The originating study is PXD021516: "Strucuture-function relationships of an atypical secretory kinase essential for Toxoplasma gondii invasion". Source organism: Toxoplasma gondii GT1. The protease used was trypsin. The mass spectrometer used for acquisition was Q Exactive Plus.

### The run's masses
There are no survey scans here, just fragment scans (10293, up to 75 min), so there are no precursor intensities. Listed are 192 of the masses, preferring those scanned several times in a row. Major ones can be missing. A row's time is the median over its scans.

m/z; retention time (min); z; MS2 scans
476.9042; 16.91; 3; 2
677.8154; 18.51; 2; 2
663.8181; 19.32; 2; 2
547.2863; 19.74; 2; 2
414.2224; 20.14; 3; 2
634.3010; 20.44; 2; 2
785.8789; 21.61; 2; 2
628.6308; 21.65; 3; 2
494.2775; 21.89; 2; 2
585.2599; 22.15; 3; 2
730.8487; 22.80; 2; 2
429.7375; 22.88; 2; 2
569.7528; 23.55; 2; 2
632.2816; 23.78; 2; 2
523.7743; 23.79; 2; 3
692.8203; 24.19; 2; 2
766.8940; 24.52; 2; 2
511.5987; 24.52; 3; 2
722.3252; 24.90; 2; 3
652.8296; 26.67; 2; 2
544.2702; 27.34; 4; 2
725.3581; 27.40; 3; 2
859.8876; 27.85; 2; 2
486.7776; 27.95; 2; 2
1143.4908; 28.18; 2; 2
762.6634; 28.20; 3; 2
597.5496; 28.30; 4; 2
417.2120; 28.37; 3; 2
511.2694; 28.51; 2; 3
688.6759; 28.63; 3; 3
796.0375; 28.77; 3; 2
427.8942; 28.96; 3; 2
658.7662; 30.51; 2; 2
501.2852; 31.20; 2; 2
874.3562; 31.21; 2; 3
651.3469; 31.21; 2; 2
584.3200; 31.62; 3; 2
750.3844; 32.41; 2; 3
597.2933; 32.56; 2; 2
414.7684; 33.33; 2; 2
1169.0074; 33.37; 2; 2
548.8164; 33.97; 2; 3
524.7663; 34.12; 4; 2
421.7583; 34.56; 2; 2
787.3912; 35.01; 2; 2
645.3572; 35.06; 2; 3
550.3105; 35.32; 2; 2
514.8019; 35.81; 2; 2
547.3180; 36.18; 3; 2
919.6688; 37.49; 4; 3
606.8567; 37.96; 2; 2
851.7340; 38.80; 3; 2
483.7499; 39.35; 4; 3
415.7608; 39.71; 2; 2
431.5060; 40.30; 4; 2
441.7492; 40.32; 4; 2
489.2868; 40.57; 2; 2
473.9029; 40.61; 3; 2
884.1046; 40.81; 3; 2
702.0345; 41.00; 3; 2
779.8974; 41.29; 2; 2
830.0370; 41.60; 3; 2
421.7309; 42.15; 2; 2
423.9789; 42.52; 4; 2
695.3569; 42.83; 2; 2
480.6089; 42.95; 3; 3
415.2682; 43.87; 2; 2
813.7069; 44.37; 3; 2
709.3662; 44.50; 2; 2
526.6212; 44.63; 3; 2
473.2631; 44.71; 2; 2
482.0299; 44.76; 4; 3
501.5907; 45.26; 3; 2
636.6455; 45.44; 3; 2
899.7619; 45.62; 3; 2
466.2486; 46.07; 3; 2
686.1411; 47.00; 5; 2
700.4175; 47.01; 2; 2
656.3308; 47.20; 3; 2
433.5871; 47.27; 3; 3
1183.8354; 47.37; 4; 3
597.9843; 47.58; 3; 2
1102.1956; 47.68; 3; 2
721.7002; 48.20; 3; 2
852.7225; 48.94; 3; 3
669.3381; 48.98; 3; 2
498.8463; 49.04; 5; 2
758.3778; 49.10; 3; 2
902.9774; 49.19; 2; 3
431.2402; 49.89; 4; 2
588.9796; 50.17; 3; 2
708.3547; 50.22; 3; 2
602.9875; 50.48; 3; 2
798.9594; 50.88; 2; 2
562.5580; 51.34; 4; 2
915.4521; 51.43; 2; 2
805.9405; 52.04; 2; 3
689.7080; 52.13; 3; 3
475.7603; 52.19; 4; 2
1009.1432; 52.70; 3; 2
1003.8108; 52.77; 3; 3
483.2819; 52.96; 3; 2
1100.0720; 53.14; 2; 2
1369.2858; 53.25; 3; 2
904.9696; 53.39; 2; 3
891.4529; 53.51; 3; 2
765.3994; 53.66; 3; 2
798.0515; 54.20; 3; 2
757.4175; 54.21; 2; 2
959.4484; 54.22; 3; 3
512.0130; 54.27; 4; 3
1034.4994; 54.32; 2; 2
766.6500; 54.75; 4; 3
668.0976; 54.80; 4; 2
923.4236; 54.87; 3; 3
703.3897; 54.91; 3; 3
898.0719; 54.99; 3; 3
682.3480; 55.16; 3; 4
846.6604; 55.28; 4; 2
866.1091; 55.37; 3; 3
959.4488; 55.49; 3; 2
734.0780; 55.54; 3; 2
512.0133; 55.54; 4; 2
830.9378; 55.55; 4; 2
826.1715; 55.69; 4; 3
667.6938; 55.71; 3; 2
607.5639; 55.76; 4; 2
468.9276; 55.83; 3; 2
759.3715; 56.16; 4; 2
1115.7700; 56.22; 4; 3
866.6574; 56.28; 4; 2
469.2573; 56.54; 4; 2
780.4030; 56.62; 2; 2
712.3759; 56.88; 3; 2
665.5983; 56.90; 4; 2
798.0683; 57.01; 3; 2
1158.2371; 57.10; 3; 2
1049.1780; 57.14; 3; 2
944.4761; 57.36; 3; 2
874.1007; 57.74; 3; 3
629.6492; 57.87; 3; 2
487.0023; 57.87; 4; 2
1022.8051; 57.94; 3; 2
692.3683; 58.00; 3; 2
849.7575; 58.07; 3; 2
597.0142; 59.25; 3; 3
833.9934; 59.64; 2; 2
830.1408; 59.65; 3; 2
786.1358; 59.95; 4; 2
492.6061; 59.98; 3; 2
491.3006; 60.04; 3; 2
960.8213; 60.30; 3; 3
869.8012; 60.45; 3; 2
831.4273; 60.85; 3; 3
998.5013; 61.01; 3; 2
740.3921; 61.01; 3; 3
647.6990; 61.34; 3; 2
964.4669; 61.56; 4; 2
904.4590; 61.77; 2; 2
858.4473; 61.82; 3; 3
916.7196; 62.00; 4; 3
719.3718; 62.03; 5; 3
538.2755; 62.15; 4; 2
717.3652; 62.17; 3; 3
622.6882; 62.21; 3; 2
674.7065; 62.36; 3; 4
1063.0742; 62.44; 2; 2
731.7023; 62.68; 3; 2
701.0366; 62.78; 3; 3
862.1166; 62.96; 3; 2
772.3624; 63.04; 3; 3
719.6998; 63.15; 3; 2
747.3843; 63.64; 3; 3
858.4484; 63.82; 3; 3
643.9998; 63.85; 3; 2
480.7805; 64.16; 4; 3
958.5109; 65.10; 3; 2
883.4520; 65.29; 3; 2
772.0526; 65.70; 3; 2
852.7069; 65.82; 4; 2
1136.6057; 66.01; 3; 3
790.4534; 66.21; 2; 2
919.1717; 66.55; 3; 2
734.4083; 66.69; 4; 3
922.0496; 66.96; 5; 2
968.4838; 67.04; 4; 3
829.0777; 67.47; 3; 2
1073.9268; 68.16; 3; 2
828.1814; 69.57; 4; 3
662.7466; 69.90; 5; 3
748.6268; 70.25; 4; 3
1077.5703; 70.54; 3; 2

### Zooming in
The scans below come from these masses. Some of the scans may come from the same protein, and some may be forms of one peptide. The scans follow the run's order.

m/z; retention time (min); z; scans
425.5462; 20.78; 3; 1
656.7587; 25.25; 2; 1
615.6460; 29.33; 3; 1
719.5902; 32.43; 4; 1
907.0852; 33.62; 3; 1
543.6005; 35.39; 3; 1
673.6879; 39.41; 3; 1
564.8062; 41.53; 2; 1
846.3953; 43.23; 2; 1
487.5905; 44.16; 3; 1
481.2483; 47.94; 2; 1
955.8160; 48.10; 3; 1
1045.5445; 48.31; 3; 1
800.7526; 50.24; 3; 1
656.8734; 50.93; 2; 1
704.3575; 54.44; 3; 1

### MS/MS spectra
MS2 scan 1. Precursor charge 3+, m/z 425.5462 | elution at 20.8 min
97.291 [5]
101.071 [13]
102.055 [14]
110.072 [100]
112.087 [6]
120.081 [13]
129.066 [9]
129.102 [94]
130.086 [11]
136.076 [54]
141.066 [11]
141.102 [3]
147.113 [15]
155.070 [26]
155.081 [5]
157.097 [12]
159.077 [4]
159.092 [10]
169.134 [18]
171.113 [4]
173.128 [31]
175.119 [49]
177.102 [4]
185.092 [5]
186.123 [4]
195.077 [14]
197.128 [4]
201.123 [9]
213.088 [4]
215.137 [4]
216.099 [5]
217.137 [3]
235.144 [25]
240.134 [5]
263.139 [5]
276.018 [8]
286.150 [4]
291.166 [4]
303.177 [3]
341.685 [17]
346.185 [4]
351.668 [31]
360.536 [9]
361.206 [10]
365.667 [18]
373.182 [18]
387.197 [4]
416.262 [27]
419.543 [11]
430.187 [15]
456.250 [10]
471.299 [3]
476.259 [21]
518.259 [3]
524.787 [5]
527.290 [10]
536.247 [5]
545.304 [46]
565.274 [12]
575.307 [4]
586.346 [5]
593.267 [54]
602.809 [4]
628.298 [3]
Interpretation: RSEYGHELQR, confident, 99%
From: Protein phosphatase 2C domain-containing protein (TGGT1_218590, S7WA48)
Ions assigned:
ion	m/z
y1	175.119
y2	303.177
y3	416.262
y4	545.304
y5(2+)	341.685
b3	373.182
b4	536.247
b5	593.267
b6(2+)	365.667
b7(2+)	430.187
y2-NH3	286.150
y4-H2O	527.290
a5	565.274
prec-H2O(3+)	419.543
Imm-Q	101.071
Imm-E	102.055
Imm-H	110.072
Imm-R-NH3	112.087
Imm-Y	136.076

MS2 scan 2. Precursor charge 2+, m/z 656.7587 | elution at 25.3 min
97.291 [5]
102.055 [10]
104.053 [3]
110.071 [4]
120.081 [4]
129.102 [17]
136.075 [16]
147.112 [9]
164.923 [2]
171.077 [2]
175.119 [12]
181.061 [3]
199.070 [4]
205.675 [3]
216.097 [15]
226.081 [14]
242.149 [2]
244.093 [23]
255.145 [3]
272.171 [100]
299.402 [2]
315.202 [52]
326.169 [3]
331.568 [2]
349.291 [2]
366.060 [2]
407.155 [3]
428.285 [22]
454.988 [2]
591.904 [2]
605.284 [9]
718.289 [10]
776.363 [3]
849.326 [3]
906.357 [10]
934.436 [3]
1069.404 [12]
Interpretation: NEYGMSEDDPR, confident, 99%
From: H(+)-exporting diphosphatase (TGGT1_248670, A0A125YIK4)
Ions assigned:
ion	m/z
y1	175.119
y2	272.171
y6	718.289
y7	849.326
y8	906.357
b2	244.093
b3	407.155
y2-NH3	255.145
b2-H2O	226.081
a2	216.097
Imm-E	102.055
Imm-M	104.053
Imm-Y	136.075

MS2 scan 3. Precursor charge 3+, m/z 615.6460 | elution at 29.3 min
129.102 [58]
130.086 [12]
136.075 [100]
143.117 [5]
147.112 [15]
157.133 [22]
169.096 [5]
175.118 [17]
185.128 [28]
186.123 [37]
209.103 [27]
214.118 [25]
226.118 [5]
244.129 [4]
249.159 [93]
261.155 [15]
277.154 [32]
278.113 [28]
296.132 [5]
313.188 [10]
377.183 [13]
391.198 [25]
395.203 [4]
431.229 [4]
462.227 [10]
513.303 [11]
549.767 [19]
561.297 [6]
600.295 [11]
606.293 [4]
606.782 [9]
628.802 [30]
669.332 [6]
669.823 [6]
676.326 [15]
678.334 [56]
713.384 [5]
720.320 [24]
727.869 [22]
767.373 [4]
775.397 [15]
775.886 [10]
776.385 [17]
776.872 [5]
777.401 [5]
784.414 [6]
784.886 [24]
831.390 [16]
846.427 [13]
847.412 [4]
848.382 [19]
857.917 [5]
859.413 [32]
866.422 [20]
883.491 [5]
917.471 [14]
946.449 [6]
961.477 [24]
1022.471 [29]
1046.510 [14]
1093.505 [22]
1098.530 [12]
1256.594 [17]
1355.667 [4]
Interpretation: IYNVVGTHLQSGNSNNK, confident, 99%
From: Endonuclease/exonuclease/phosphatase family protein (TGGT1_249030, S7W971)
Ions assigned:
ion	m/z
y1	147.112
y2	261.155
y4	462.227
y7	720.320
y8	848.382
y9	961.477
y10	1098.530
y10(2+)	549.767
y11(2+)	600.295
y12	1256.594
y12(2+)	628.802
y13	1355.667
y13(2+)	678.334
y14(2+)	727.869
y15(2+)	784.886
y16(2+)	866.422
b2	277.154
b3	391.198
y1-H2O	129.102
y1-NH3	130.086
y2-NH3	244.129
y13-H2O(2+)	669.332
y13-NH3(2+)	669.823
y15-H2O(2+)	775.886
y15-NH3(2+)	776.385
y16-NH3(2+)	857.917
a2	249.159
int NV-CO	186.123
int NV	214.118
int YN	278.113
int GTH	296.132
int NVV	313.188
int YNV	377.183
int VGTH	395.203
Imm-Y	136.075

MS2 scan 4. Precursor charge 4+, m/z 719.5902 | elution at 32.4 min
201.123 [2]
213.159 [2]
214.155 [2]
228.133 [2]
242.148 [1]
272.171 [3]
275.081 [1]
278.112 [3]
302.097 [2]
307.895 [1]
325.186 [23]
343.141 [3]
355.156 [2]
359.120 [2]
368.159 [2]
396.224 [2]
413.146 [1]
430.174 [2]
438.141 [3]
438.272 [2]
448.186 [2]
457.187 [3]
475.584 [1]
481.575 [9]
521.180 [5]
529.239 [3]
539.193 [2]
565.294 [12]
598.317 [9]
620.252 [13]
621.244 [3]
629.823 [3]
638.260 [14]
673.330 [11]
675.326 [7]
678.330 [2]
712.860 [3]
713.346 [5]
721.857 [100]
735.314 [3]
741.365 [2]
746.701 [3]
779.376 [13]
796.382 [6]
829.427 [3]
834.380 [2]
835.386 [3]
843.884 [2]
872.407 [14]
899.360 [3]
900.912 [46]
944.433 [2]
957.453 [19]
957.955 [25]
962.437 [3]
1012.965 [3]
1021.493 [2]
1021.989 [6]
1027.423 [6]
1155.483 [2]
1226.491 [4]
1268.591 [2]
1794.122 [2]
Interpretation: YNC[+57.0215]TVPVQLGGEDPSEGSRPGGGSGGGKR, confident, 99%
From: SAG-related sequence SRS29C (TGGT1_233480, S7WBY8)
Ions assigned:
ion	m/z
y10	829.427
y13(2+)	565.294
y14(2+)	629.823
y15(2+)	673.330
y16(2+)	721.857
y16(3+)	481.575
y17(2+)	779.376
y18(2+)	843.884
y19(2+)	872.407
y20(2+)	900.912
y21(2+)	957.453
y22(2+)	1021.493
y24(3+)	746.701
b2	278.112
b3	438.141
b4	539.193
b5	638.260
b6	735.314
b7	834.380
b8	962.437
y16-H2O(2+)	712.860
y16-NH3(2+)	713.346
y18-NH3(2+)	835.386
y22-NH3(2+)	1012.965
b4-H2O	521.180
b5-H2O	620.252
b8-H2O	944.433
int TV	201.123
int QL-CO	214.155
int VQ	228.133
int QL	242.148
int NC[+57.0215]	275.081
int GED	302.097
int PVQ	325.186
int GGED	359.120
int PVQL	438.272
y21(2+) 13C	957.955

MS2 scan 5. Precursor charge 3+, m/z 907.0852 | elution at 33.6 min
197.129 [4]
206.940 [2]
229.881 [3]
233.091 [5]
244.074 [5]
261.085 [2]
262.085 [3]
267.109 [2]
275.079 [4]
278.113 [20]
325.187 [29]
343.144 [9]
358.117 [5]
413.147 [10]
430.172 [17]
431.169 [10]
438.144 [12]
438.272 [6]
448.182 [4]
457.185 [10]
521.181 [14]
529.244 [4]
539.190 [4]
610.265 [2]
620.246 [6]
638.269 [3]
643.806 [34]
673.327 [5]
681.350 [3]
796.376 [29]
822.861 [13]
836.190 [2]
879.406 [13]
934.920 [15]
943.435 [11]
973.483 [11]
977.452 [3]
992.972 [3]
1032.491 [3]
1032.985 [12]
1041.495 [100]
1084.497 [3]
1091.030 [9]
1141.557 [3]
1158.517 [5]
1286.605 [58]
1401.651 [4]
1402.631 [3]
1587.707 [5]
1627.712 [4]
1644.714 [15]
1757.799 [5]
Against scan 4, this peptide measures about 156.10 Da lighter. Shared peaks include that scan's b2, b3, b4 and b5. Moved by the same mass, divided by the ion's charge: that scan's y10 to 673.327 (y9 here), y16(2+) to 643.806 (y15(2+) here), y20(2+) to 822.861 (y19(2+) here), y21(2+) to 879.406 (y20(2+) here), y22(2+) to 943.435 (y21(2+) here).
Interpretation: YNC[+57.0215]TVPVQLGGEDPSEGSRPGGGSGGGK, fairly confident, 90%
From: SAG-related sequence SRS29C (TGGT1_233480, S7WBY8)
Ions assigned:
ion	m/z
y9	673.327
y12	973.483
y15	1286.605
y15(2+)	643.806
y16	1401.651
y18	1587.707
y19	1644.714
y19(2+)	822.861
y20	1757.799
y20(2+)	879.406
y21(2+)	943.435
y22(2+)	992.972
y23(2+)	1041.495
y24(2+)	1091.030
y25(2+)	1141.557
b2	278.113
b3	438.144
b4	539.190
b5	638.269
y19-NH3	1627.712
y21-NH3(2+)	934.920
y23-H2O(2+)	1032.491
y23-NH3(2+)	1032.985
b2-NH3	261.085
b4-H2O	521.181
b5-H2O	620.246
a5	610.265
int VP	197.129
int C[+57.0215]T-H2O	244.074
int C[+57.0215]T	262.085
int NC[+57.0215]	275.079
int PVQ	325.187
int PVQL	438.272

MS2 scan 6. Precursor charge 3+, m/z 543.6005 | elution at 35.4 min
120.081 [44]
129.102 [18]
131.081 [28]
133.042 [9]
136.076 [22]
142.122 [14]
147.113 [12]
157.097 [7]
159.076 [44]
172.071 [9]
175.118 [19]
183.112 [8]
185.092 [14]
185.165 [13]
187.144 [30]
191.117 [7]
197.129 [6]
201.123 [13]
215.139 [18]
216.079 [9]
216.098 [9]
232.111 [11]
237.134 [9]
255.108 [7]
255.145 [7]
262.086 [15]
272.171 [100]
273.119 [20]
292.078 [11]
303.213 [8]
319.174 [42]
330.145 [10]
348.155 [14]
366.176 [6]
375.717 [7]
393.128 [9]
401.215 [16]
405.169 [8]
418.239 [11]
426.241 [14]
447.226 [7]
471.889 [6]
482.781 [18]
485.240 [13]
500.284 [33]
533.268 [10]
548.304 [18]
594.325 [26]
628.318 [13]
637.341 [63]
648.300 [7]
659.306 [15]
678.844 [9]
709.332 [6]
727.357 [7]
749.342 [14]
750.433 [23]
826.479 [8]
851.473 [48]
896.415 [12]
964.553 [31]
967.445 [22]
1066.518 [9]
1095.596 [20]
Interpretation: TGNTC[+57.0215]MLTIHVEPR, confident, 99%
From: SAG-related sequence SRS29C (TGGT1_233480, S7WBY8)
Ions assigned:
ion	m/z
y1	175.118
y2	272.171
y3	401.215
y4	500.284
y5	637.341
y5(2+)	319.174
y6	750.433
y6(2+)	375.717
y7	851.473
y7(2+)	426.241
y8	964.553
y8(2+)	482.781
y9	1095.596
y9(2+)	548.304
y10(2+)	628.318
y11(2+)	678.844
b2	159.076
b3	273.119
y2-NH3	255.145
y12-NH3(2+)	727.357
b3-H2O	255.108
a2	131.081
int GN	172.071
int NT	216.098
int HV	237.134
int TC[+57.0215]	262.086
int C[+57.0215]M	292.078
int HVE	366.176
int TC[+57.0215]M	393.128
Imm-C(cam)	133.042
Apparently also in the isolation window: ITPSYVAFTDDDRK (3+), giving y1 147.113, b2 215.139, y2 303.213, y3 418.239, y4 533.268, y6 749.342, y7 896.415, y8 967.445, y9 1066.518

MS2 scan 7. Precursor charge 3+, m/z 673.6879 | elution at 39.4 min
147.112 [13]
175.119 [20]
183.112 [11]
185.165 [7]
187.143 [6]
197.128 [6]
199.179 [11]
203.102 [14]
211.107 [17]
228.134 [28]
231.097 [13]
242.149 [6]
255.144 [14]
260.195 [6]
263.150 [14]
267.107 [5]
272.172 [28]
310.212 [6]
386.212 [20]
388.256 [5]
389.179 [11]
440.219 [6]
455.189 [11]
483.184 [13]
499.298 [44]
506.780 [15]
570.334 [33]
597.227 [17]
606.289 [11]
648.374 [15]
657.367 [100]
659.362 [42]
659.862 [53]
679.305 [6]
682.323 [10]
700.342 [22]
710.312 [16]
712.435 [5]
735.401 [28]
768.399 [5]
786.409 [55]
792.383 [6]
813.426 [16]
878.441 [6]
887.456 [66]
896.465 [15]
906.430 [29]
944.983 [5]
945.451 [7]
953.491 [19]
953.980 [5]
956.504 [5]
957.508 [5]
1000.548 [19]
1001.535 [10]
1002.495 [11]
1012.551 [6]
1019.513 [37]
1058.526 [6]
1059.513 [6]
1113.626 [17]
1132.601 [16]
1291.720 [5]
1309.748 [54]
Interpretation: INSEEHPVLLTESALNPR, confident, 99%
From: Actin-related protein ARP1 (TGGT1_248630, A0A125YU21)
Ions assigned:
ion	m/z
y1	175.119
y2	272.172
y3	386.212
y4	499.298
y5	570.334
y6	657.367
y7	786.409
y8	887.456
y9	1000.548
y10	1113.626
y12	1309.748
y16(2+)	896.465
y17(2+)	953.491
b2	228.134
b6	710.312
b8	906.430
b9	1019.513
b10	1132.601
y2-NH3	255.144
y7-H2O	768.399
b2-NH3	211.107
b9-NH3	1002.495
a8	878.441
int PV	197.128
int TE-CO	203.102
int TE	231.097
int EH	267.107
int PVL	310.212
int SEEH	483.184

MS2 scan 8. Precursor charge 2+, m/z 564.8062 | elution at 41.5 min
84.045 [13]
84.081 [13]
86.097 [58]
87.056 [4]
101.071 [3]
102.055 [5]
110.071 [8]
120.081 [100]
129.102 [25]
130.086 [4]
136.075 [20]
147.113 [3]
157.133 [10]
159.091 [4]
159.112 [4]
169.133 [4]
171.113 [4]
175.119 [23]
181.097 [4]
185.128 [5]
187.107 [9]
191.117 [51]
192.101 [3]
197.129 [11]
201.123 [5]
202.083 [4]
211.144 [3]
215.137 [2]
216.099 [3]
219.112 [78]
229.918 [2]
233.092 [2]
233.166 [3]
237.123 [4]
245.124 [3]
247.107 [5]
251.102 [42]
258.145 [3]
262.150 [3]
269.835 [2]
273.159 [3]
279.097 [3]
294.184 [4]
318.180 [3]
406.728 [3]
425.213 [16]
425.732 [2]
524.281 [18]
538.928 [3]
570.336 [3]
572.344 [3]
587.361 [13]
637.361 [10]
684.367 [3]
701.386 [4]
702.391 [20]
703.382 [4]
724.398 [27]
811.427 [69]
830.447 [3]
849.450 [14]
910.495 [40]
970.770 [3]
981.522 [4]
Interpretation: FAVSSLVYSR, confident, 99%
From: WD domain, G-beta repeat-containing protein (TGGT1_228400, S7UXV0)
Ions assigned:
ion	m/z
y1	175.119
y2	262.150
y3	425.213
y4	524.281
y5	637.361
y6	724.398
y7	811.427
y8	910.495
b2	219.112
b3	318.180
y2-NH3	245.124
b8-H2O	849.450
a2	191.117
int VS-CO	159.112
int AV	171.113
int VS	187.107
int SL	201.123
int YS-H2O	233.092
int YS	251.102
int AVS	258.145
Imm-L/I	86.097
Imm-F	120.081
Imm-Y	136.075

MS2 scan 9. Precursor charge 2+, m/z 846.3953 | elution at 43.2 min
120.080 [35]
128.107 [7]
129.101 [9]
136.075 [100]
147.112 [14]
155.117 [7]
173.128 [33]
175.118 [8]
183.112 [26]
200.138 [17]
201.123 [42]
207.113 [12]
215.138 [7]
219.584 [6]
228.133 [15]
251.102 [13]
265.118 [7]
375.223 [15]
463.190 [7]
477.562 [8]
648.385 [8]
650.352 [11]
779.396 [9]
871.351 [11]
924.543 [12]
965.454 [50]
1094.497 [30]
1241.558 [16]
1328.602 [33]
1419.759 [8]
Interpretation: VTYSFEGEEFQVEK, confident, 99%
From: Nuclear factor NF2 (TGGT1_286790, A0A125YP28)
Ions assigned:
ion	m/z
y1	147.112
y3	375.223
y5	650.352
y6	779.396
y8	965.454
y9	1094.497
y10	1241.558
y11	1328.602
b2	201.123
y1-H2O	129.101
b2-H2O	183.112
a2	173.128
int QV-CO	200.138
int QV	228.133
int YS	251.102
int TY	265.118
Imm-F	120.080
Imm-Y	136.075

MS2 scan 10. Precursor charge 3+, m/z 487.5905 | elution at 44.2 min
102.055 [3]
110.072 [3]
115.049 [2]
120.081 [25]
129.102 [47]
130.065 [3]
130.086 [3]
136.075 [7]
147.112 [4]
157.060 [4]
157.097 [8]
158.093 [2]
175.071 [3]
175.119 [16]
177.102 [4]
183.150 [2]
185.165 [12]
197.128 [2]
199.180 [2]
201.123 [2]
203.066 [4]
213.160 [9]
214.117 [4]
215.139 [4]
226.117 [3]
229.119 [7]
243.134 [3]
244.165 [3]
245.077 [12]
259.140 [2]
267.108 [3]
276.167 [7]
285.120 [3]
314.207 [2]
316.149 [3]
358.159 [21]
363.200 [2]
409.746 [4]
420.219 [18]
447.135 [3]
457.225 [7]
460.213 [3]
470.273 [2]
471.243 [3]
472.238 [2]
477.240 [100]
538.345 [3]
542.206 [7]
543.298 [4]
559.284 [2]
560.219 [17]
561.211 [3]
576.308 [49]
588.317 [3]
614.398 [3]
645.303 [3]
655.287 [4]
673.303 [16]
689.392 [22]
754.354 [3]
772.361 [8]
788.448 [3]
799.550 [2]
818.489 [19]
Interpretation: none found

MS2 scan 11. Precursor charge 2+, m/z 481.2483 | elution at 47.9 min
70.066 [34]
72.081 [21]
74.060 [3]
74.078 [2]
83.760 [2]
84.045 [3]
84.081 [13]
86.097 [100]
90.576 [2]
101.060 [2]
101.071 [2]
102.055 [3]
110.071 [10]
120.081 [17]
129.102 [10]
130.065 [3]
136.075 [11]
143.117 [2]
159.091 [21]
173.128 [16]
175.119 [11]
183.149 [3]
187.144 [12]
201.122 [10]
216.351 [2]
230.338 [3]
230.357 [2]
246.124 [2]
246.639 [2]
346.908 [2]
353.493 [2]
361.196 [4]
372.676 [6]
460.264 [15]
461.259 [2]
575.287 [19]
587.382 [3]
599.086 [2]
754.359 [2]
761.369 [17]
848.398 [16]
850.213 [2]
Interpretation: LSWDVWR, confident, 99%
From: WD domain, G-beta repeat-containing protein (TGGT1_228400, S7UXV0)
Ions assigned:
ion	m/z
y1	175.119
y2	361.196
y3	460.264
y4	575.287
y5	761.369
y6	848.398
b2	201.122
y5-NH3(2+)	372.676
a2	173.128
Imm-V	72.081
Imm-L/I	86.097
Imm-W	159.091

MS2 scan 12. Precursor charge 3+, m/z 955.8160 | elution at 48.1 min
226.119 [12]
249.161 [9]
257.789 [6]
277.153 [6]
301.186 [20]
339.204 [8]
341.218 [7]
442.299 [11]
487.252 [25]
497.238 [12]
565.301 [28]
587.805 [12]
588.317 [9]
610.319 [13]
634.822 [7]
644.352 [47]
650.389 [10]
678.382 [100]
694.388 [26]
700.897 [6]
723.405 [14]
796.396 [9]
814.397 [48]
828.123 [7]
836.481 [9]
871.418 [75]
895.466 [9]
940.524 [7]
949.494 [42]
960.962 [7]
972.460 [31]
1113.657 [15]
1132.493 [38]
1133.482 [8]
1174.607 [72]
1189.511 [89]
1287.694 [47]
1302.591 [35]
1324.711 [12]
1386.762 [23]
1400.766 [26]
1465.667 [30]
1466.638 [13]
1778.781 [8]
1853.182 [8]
Interpretation: IPPEQIPSSPQIIYLGC[+57.0215]TGPTEGEGPK, confident, 98%
From: SAG-related sequence SRS29C (TGGT1_233480, S7WBY8)
Ions assigned:
ion	m/z
y3	301.186
y5	487.252
y8	814.397
y9	871.418
y10	972.460
y11	1132.493
y12	1189.511
y13	1302.591
y14	1465.667
b5	565.301
b6	678.382
b9	949.494
b11	1174.607
b12	1287.694
b13	1400.766
y8-H2O	796.396
a6	650.389
int PQ	226.119
int IY-CO	249.161
int IY	277.153
int QIP	339.204
int PSSPQ	497.238
int PSSPQI	610.319

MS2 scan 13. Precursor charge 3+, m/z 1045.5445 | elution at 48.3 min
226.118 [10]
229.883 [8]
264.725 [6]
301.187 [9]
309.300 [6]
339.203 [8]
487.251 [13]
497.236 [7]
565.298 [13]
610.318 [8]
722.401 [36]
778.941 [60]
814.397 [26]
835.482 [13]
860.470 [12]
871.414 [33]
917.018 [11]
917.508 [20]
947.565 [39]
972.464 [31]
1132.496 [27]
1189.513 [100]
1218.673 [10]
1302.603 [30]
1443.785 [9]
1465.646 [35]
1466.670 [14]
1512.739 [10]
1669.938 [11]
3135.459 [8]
Against scan 12, this peptide measures about 269.19 Da heavier. The peaks in common include that scan's y5, y8, y9, y10, y11, y12, y13 and y14. Shifted by that mass: scan 12's b6 to 947.565 (b8 here), b9 to 1218.673 (b11 here), b11 to 1443.785 (b13 here), b13 to 1669.938 (b15 here).
Interpretation: LRIPPEQIPSSPQIIYLGC[+57.0215]TGPTEGEGPK, fairly confident, 90%
From: SAG-related sequence SRS29C (TGGT1_233480, S7WBY8)
Ions assigned:
ion	m/z
y3	301.187
y5	487.251
y8	814.397
y9	871.414
y10	972.464
y11	1132.496
y12	1189.513
y13	1302.603
y14	1465.646
b8	947.565
b11	1218.673
b13	1443.785
b13(2+)	722.401
b14(2+)	778.941
b15	1669.938
b15(2+)	835.482
b16(2+)	917.018
int PQ	226.118
int QIP	339.203
int PSSPQ	497.236
int PPEQI	565.298
int PSSPQI	610.318

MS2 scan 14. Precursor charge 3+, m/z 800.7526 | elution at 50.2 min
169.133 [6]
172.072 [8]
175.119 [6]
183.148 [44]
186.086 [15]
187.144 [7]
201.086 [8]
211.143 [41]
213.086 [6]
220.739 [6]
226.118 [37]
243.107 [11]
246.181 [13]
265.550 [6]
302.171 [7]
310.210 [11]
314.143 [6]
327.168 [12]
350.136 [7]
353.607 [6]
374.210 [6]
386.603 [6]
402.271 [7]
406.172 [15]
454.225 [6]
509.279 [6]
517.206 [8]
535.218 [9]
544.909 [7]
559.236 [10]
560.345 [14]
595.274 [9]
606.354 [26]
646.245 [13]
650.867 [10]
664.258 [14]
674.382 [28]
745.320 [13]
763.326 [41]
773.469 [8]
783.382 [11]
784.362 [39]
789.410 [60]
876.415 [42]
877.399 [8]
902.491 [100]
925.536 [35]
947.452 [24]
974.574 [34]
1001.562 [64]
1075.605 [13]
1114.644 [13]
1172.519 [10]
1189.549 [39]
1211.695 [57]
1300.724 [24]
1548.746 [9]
Interpretation: SGGGFEEVIANQPLVIDNGTGVVK, confident, 99%
From: Actin-related protein ARP1 (TGGT1_248630, A0A125YU21)
Ions assigned:
ion	m/z
y2	246.181
y4	402.271
y6	560.345
y7	674.382
y8	789.410
y9	902.491
y10	1001.562
y11	1114.644
y12	1211.695
y12(2+)	606.354
b5	406.172
b6	535.218
b7	664.258
b8	763.326
b9	876.415
b10	947.452
b12	1189.549
b6-H2O	517.206
b7-H2O	646.245
b8-H2O	745.320
b12-NH3	1172.519
int NG	172.072
int PL-CO	183.148
int AN	186.086
int PL	211.143
int QP	226.118
int NQ	243.107
int PLV	310.210
int ANQ	314.143

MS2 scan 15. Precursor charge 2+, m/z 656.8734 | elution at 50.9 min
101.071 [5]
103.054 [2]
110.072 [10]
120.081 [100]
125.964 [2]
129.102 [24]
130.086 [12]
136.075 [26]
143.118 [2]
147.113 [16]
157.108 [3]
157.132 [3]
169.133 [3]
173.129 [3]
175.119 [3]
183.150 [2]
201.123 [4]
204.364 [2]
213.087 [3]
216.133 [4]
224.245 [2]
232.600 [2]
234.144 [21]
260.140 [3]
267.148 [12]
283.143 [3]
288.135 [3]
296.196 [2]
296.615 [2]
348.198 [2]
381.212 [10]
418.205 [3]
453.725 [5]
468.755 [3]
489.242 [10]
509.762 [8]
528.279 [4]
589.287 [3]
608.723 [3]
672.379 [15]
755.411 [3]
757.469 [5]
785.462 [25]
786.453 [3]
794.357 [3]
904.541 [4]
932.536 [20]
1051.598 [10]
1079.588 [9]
Interpretation: RPLSAFIFFSK, confident, 99%
From: HMG (High mobility group) box domain-containing protein (TGGT1_210408, S7UPQ8)
Ions assigned:
ion	m/z
y1	147.113
y2	234.144
y3	381.212
y4	528.279
b6	672.379
b7	785.462
b8	932.536
b9	1079.588
y1-H2O	129.102
y1-NH3	130.086
y2-H2O	216.133
a7	757.469
a8	904.541
a9	1051.598
int LS-CO	173.129
int LS	201.123
Imm-F	120.081

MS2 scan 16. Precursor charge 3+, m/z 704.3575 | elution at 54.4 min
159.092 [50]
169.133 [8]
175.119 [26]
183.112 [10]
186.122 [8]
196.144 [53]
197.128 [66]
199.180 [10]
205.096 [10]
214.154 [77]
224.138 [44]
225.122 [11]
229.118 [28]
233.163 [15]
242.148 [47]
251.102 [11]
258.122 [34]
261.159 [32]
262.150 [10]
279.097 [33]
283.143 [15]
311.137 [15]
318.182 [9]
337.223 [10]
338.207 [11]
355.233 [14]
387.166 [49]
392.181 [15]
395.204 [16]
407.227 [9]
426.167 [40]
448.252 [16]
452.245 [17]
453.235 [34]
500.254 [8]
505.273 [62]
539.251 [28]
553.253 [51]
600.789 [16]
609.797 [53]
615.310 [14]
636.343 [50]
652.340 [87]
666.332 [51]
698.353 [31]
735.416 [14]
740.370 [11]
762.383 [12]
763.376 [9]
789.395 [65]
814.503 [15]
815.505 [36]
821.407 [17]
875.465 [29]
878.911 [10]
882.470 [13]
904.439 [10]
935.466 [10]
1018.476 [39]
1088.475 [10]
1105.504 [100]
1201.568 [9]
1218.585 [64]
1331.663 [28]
Interpretation: QLIDYFLLSNDHFGSVSR, confident, 99%
From: Endonuclease/exonuclease/phosphatase family protein (TGGT1_249030, S7W971)
Ions assigned:
ion	m/z
y1	175.119
y2	262.150
y4	448.252
y5	505.273
y6	652.340
y7	789.395
y7(2+)	395.204
y8	904.439
y9	1018.476
y10	1105.504
y10(2+)	553.253
y11	1218.585
y11(2+)	609.797
y12	1331.663
y12(2+)	666.332
y14(2+)	821.407
y15(2+)	878.911
y16(2+)	935.466
b2	242.148
b3	355.233
y10-NH3	1088.475
y11-NH3	1201.568
y11-H2O(2+)	600.789
b2-H2O	224.138
b2-NH3	225.122
b3-H2O	337.223
b3-NH3	338.207
b4-H2O	452.245
b4-NH3	453.235
b5-H2O	615.310
b6-H2O	762.383
b6-NH3	763.376
b7-H2O	875.465
a2	214.154
prec-H2O(3+)	698.353
int FG	205.096
int ID	229.118
int FL-CO	233.163
int DY-CO	251.102
int FL	261.159
int DY	279.097
int YF-CO	283.143
int YF	311.137
int IDY	392.181
int DYF	426.167
int IDYF	539.251

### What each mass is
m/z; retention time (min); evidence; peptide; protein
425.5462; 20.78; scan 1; RSEYGHELQR; Protein phosphatase 2C domain-containing protein (S7WA48)
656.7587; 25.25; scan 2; NEYGMSEDDPR; H(+)-exporting diphosphatase (A0A125YIK4)
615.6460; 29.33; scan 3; IYNVVGTHLQSGNSNNK; Endonuclease/exonuclease/phosphatase family protein (S7W971)
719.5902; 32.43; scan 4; YNC[+57.0215]TVPVQLGGEDPSEGSRPGGGSGGGKR; SAG-related sequence SRS29C (S7WBY8)
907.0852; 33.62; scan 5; YNC[+57.0215]TVPVQLGGEDPSEGSRPGGGSGGGK; SAG-related sequence SRS29C (S7WBY8)
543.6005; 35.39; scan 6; TGNTC[+57.0215]MLTIHVEPR; SAG-related sequence SRS29C (S7WBY8)
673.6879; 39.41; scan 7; INSEEHPVLLTESALNPR; Actin-related protein ARP1 (A0A125YU21)
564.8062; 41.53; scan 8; FAVSSLVYSR; WD domain, G-beta repeat-containing protein (S7UXV0)
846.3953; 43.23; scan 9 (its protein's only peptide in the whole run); VTYSFEGEEFQVEK; Nuclear factor NF2 (A0A125YP28) (rests on one peptide)
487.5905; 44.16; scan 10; unknown; -
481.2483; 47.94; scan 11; LSWDVWR; WD domain, G-beta repeat-containing protein (S7UXV0)
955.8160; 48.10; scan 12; IPPEQIPSSPQIIYLGC[+57.0215]TGPTEGEGPK; SAG-related sequence SRS29C (S7WBY8)
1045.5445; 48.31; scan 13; LRIPPEQIPSSPQIIYLGC[+57.0215]TGPTEGEGPK; SAG-related sequence SRS29C (S7WBY8)
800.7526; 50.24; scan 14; SGGGFEEVIANQPLVIDNGTGVVK; Actin-related protein ARP1 (A0A125YU21)
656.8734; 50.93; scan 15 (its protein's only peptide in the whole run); RPLSAFIFFSK; HMG (High mobility group) box domain-containing protein (S7UPQ8) (rests on one peptide)
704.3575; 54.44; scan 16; QLIDYFLLSNDHFGSVSR; Endonuclease/exonuclease/phosphatase family protein (S7W971)

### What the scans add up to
- Scans 3 and 16: 2 peptides of Endonuclease/exonuclease/phosphatase family protein (TGGT1_249030, S7W971). These scans cover residues 309-325 and 475-492 of its 541 residues.
- Scans 4, 5, 6, 12 and 13: 5 peptides of SAG-related sequence SRS29C (TGGT1_233480, S7WBY8). These scans cover residues 173-186 and 272-329 of its 372 residues.
- Scans 7 and 14: 2 peptides of Actin-related protein ARP1 (TGGT1_248630, A0A125YU21). These scans cover residues 4-27 and 104-121 of its 383 residues.
- Scans 8 and 11: 2 peptides of WD domain, G-beta repeat-containing protein (TGGT1_228400, S7UXV0). These scans cover residues 33-39 and 133-142 of its 632 residues.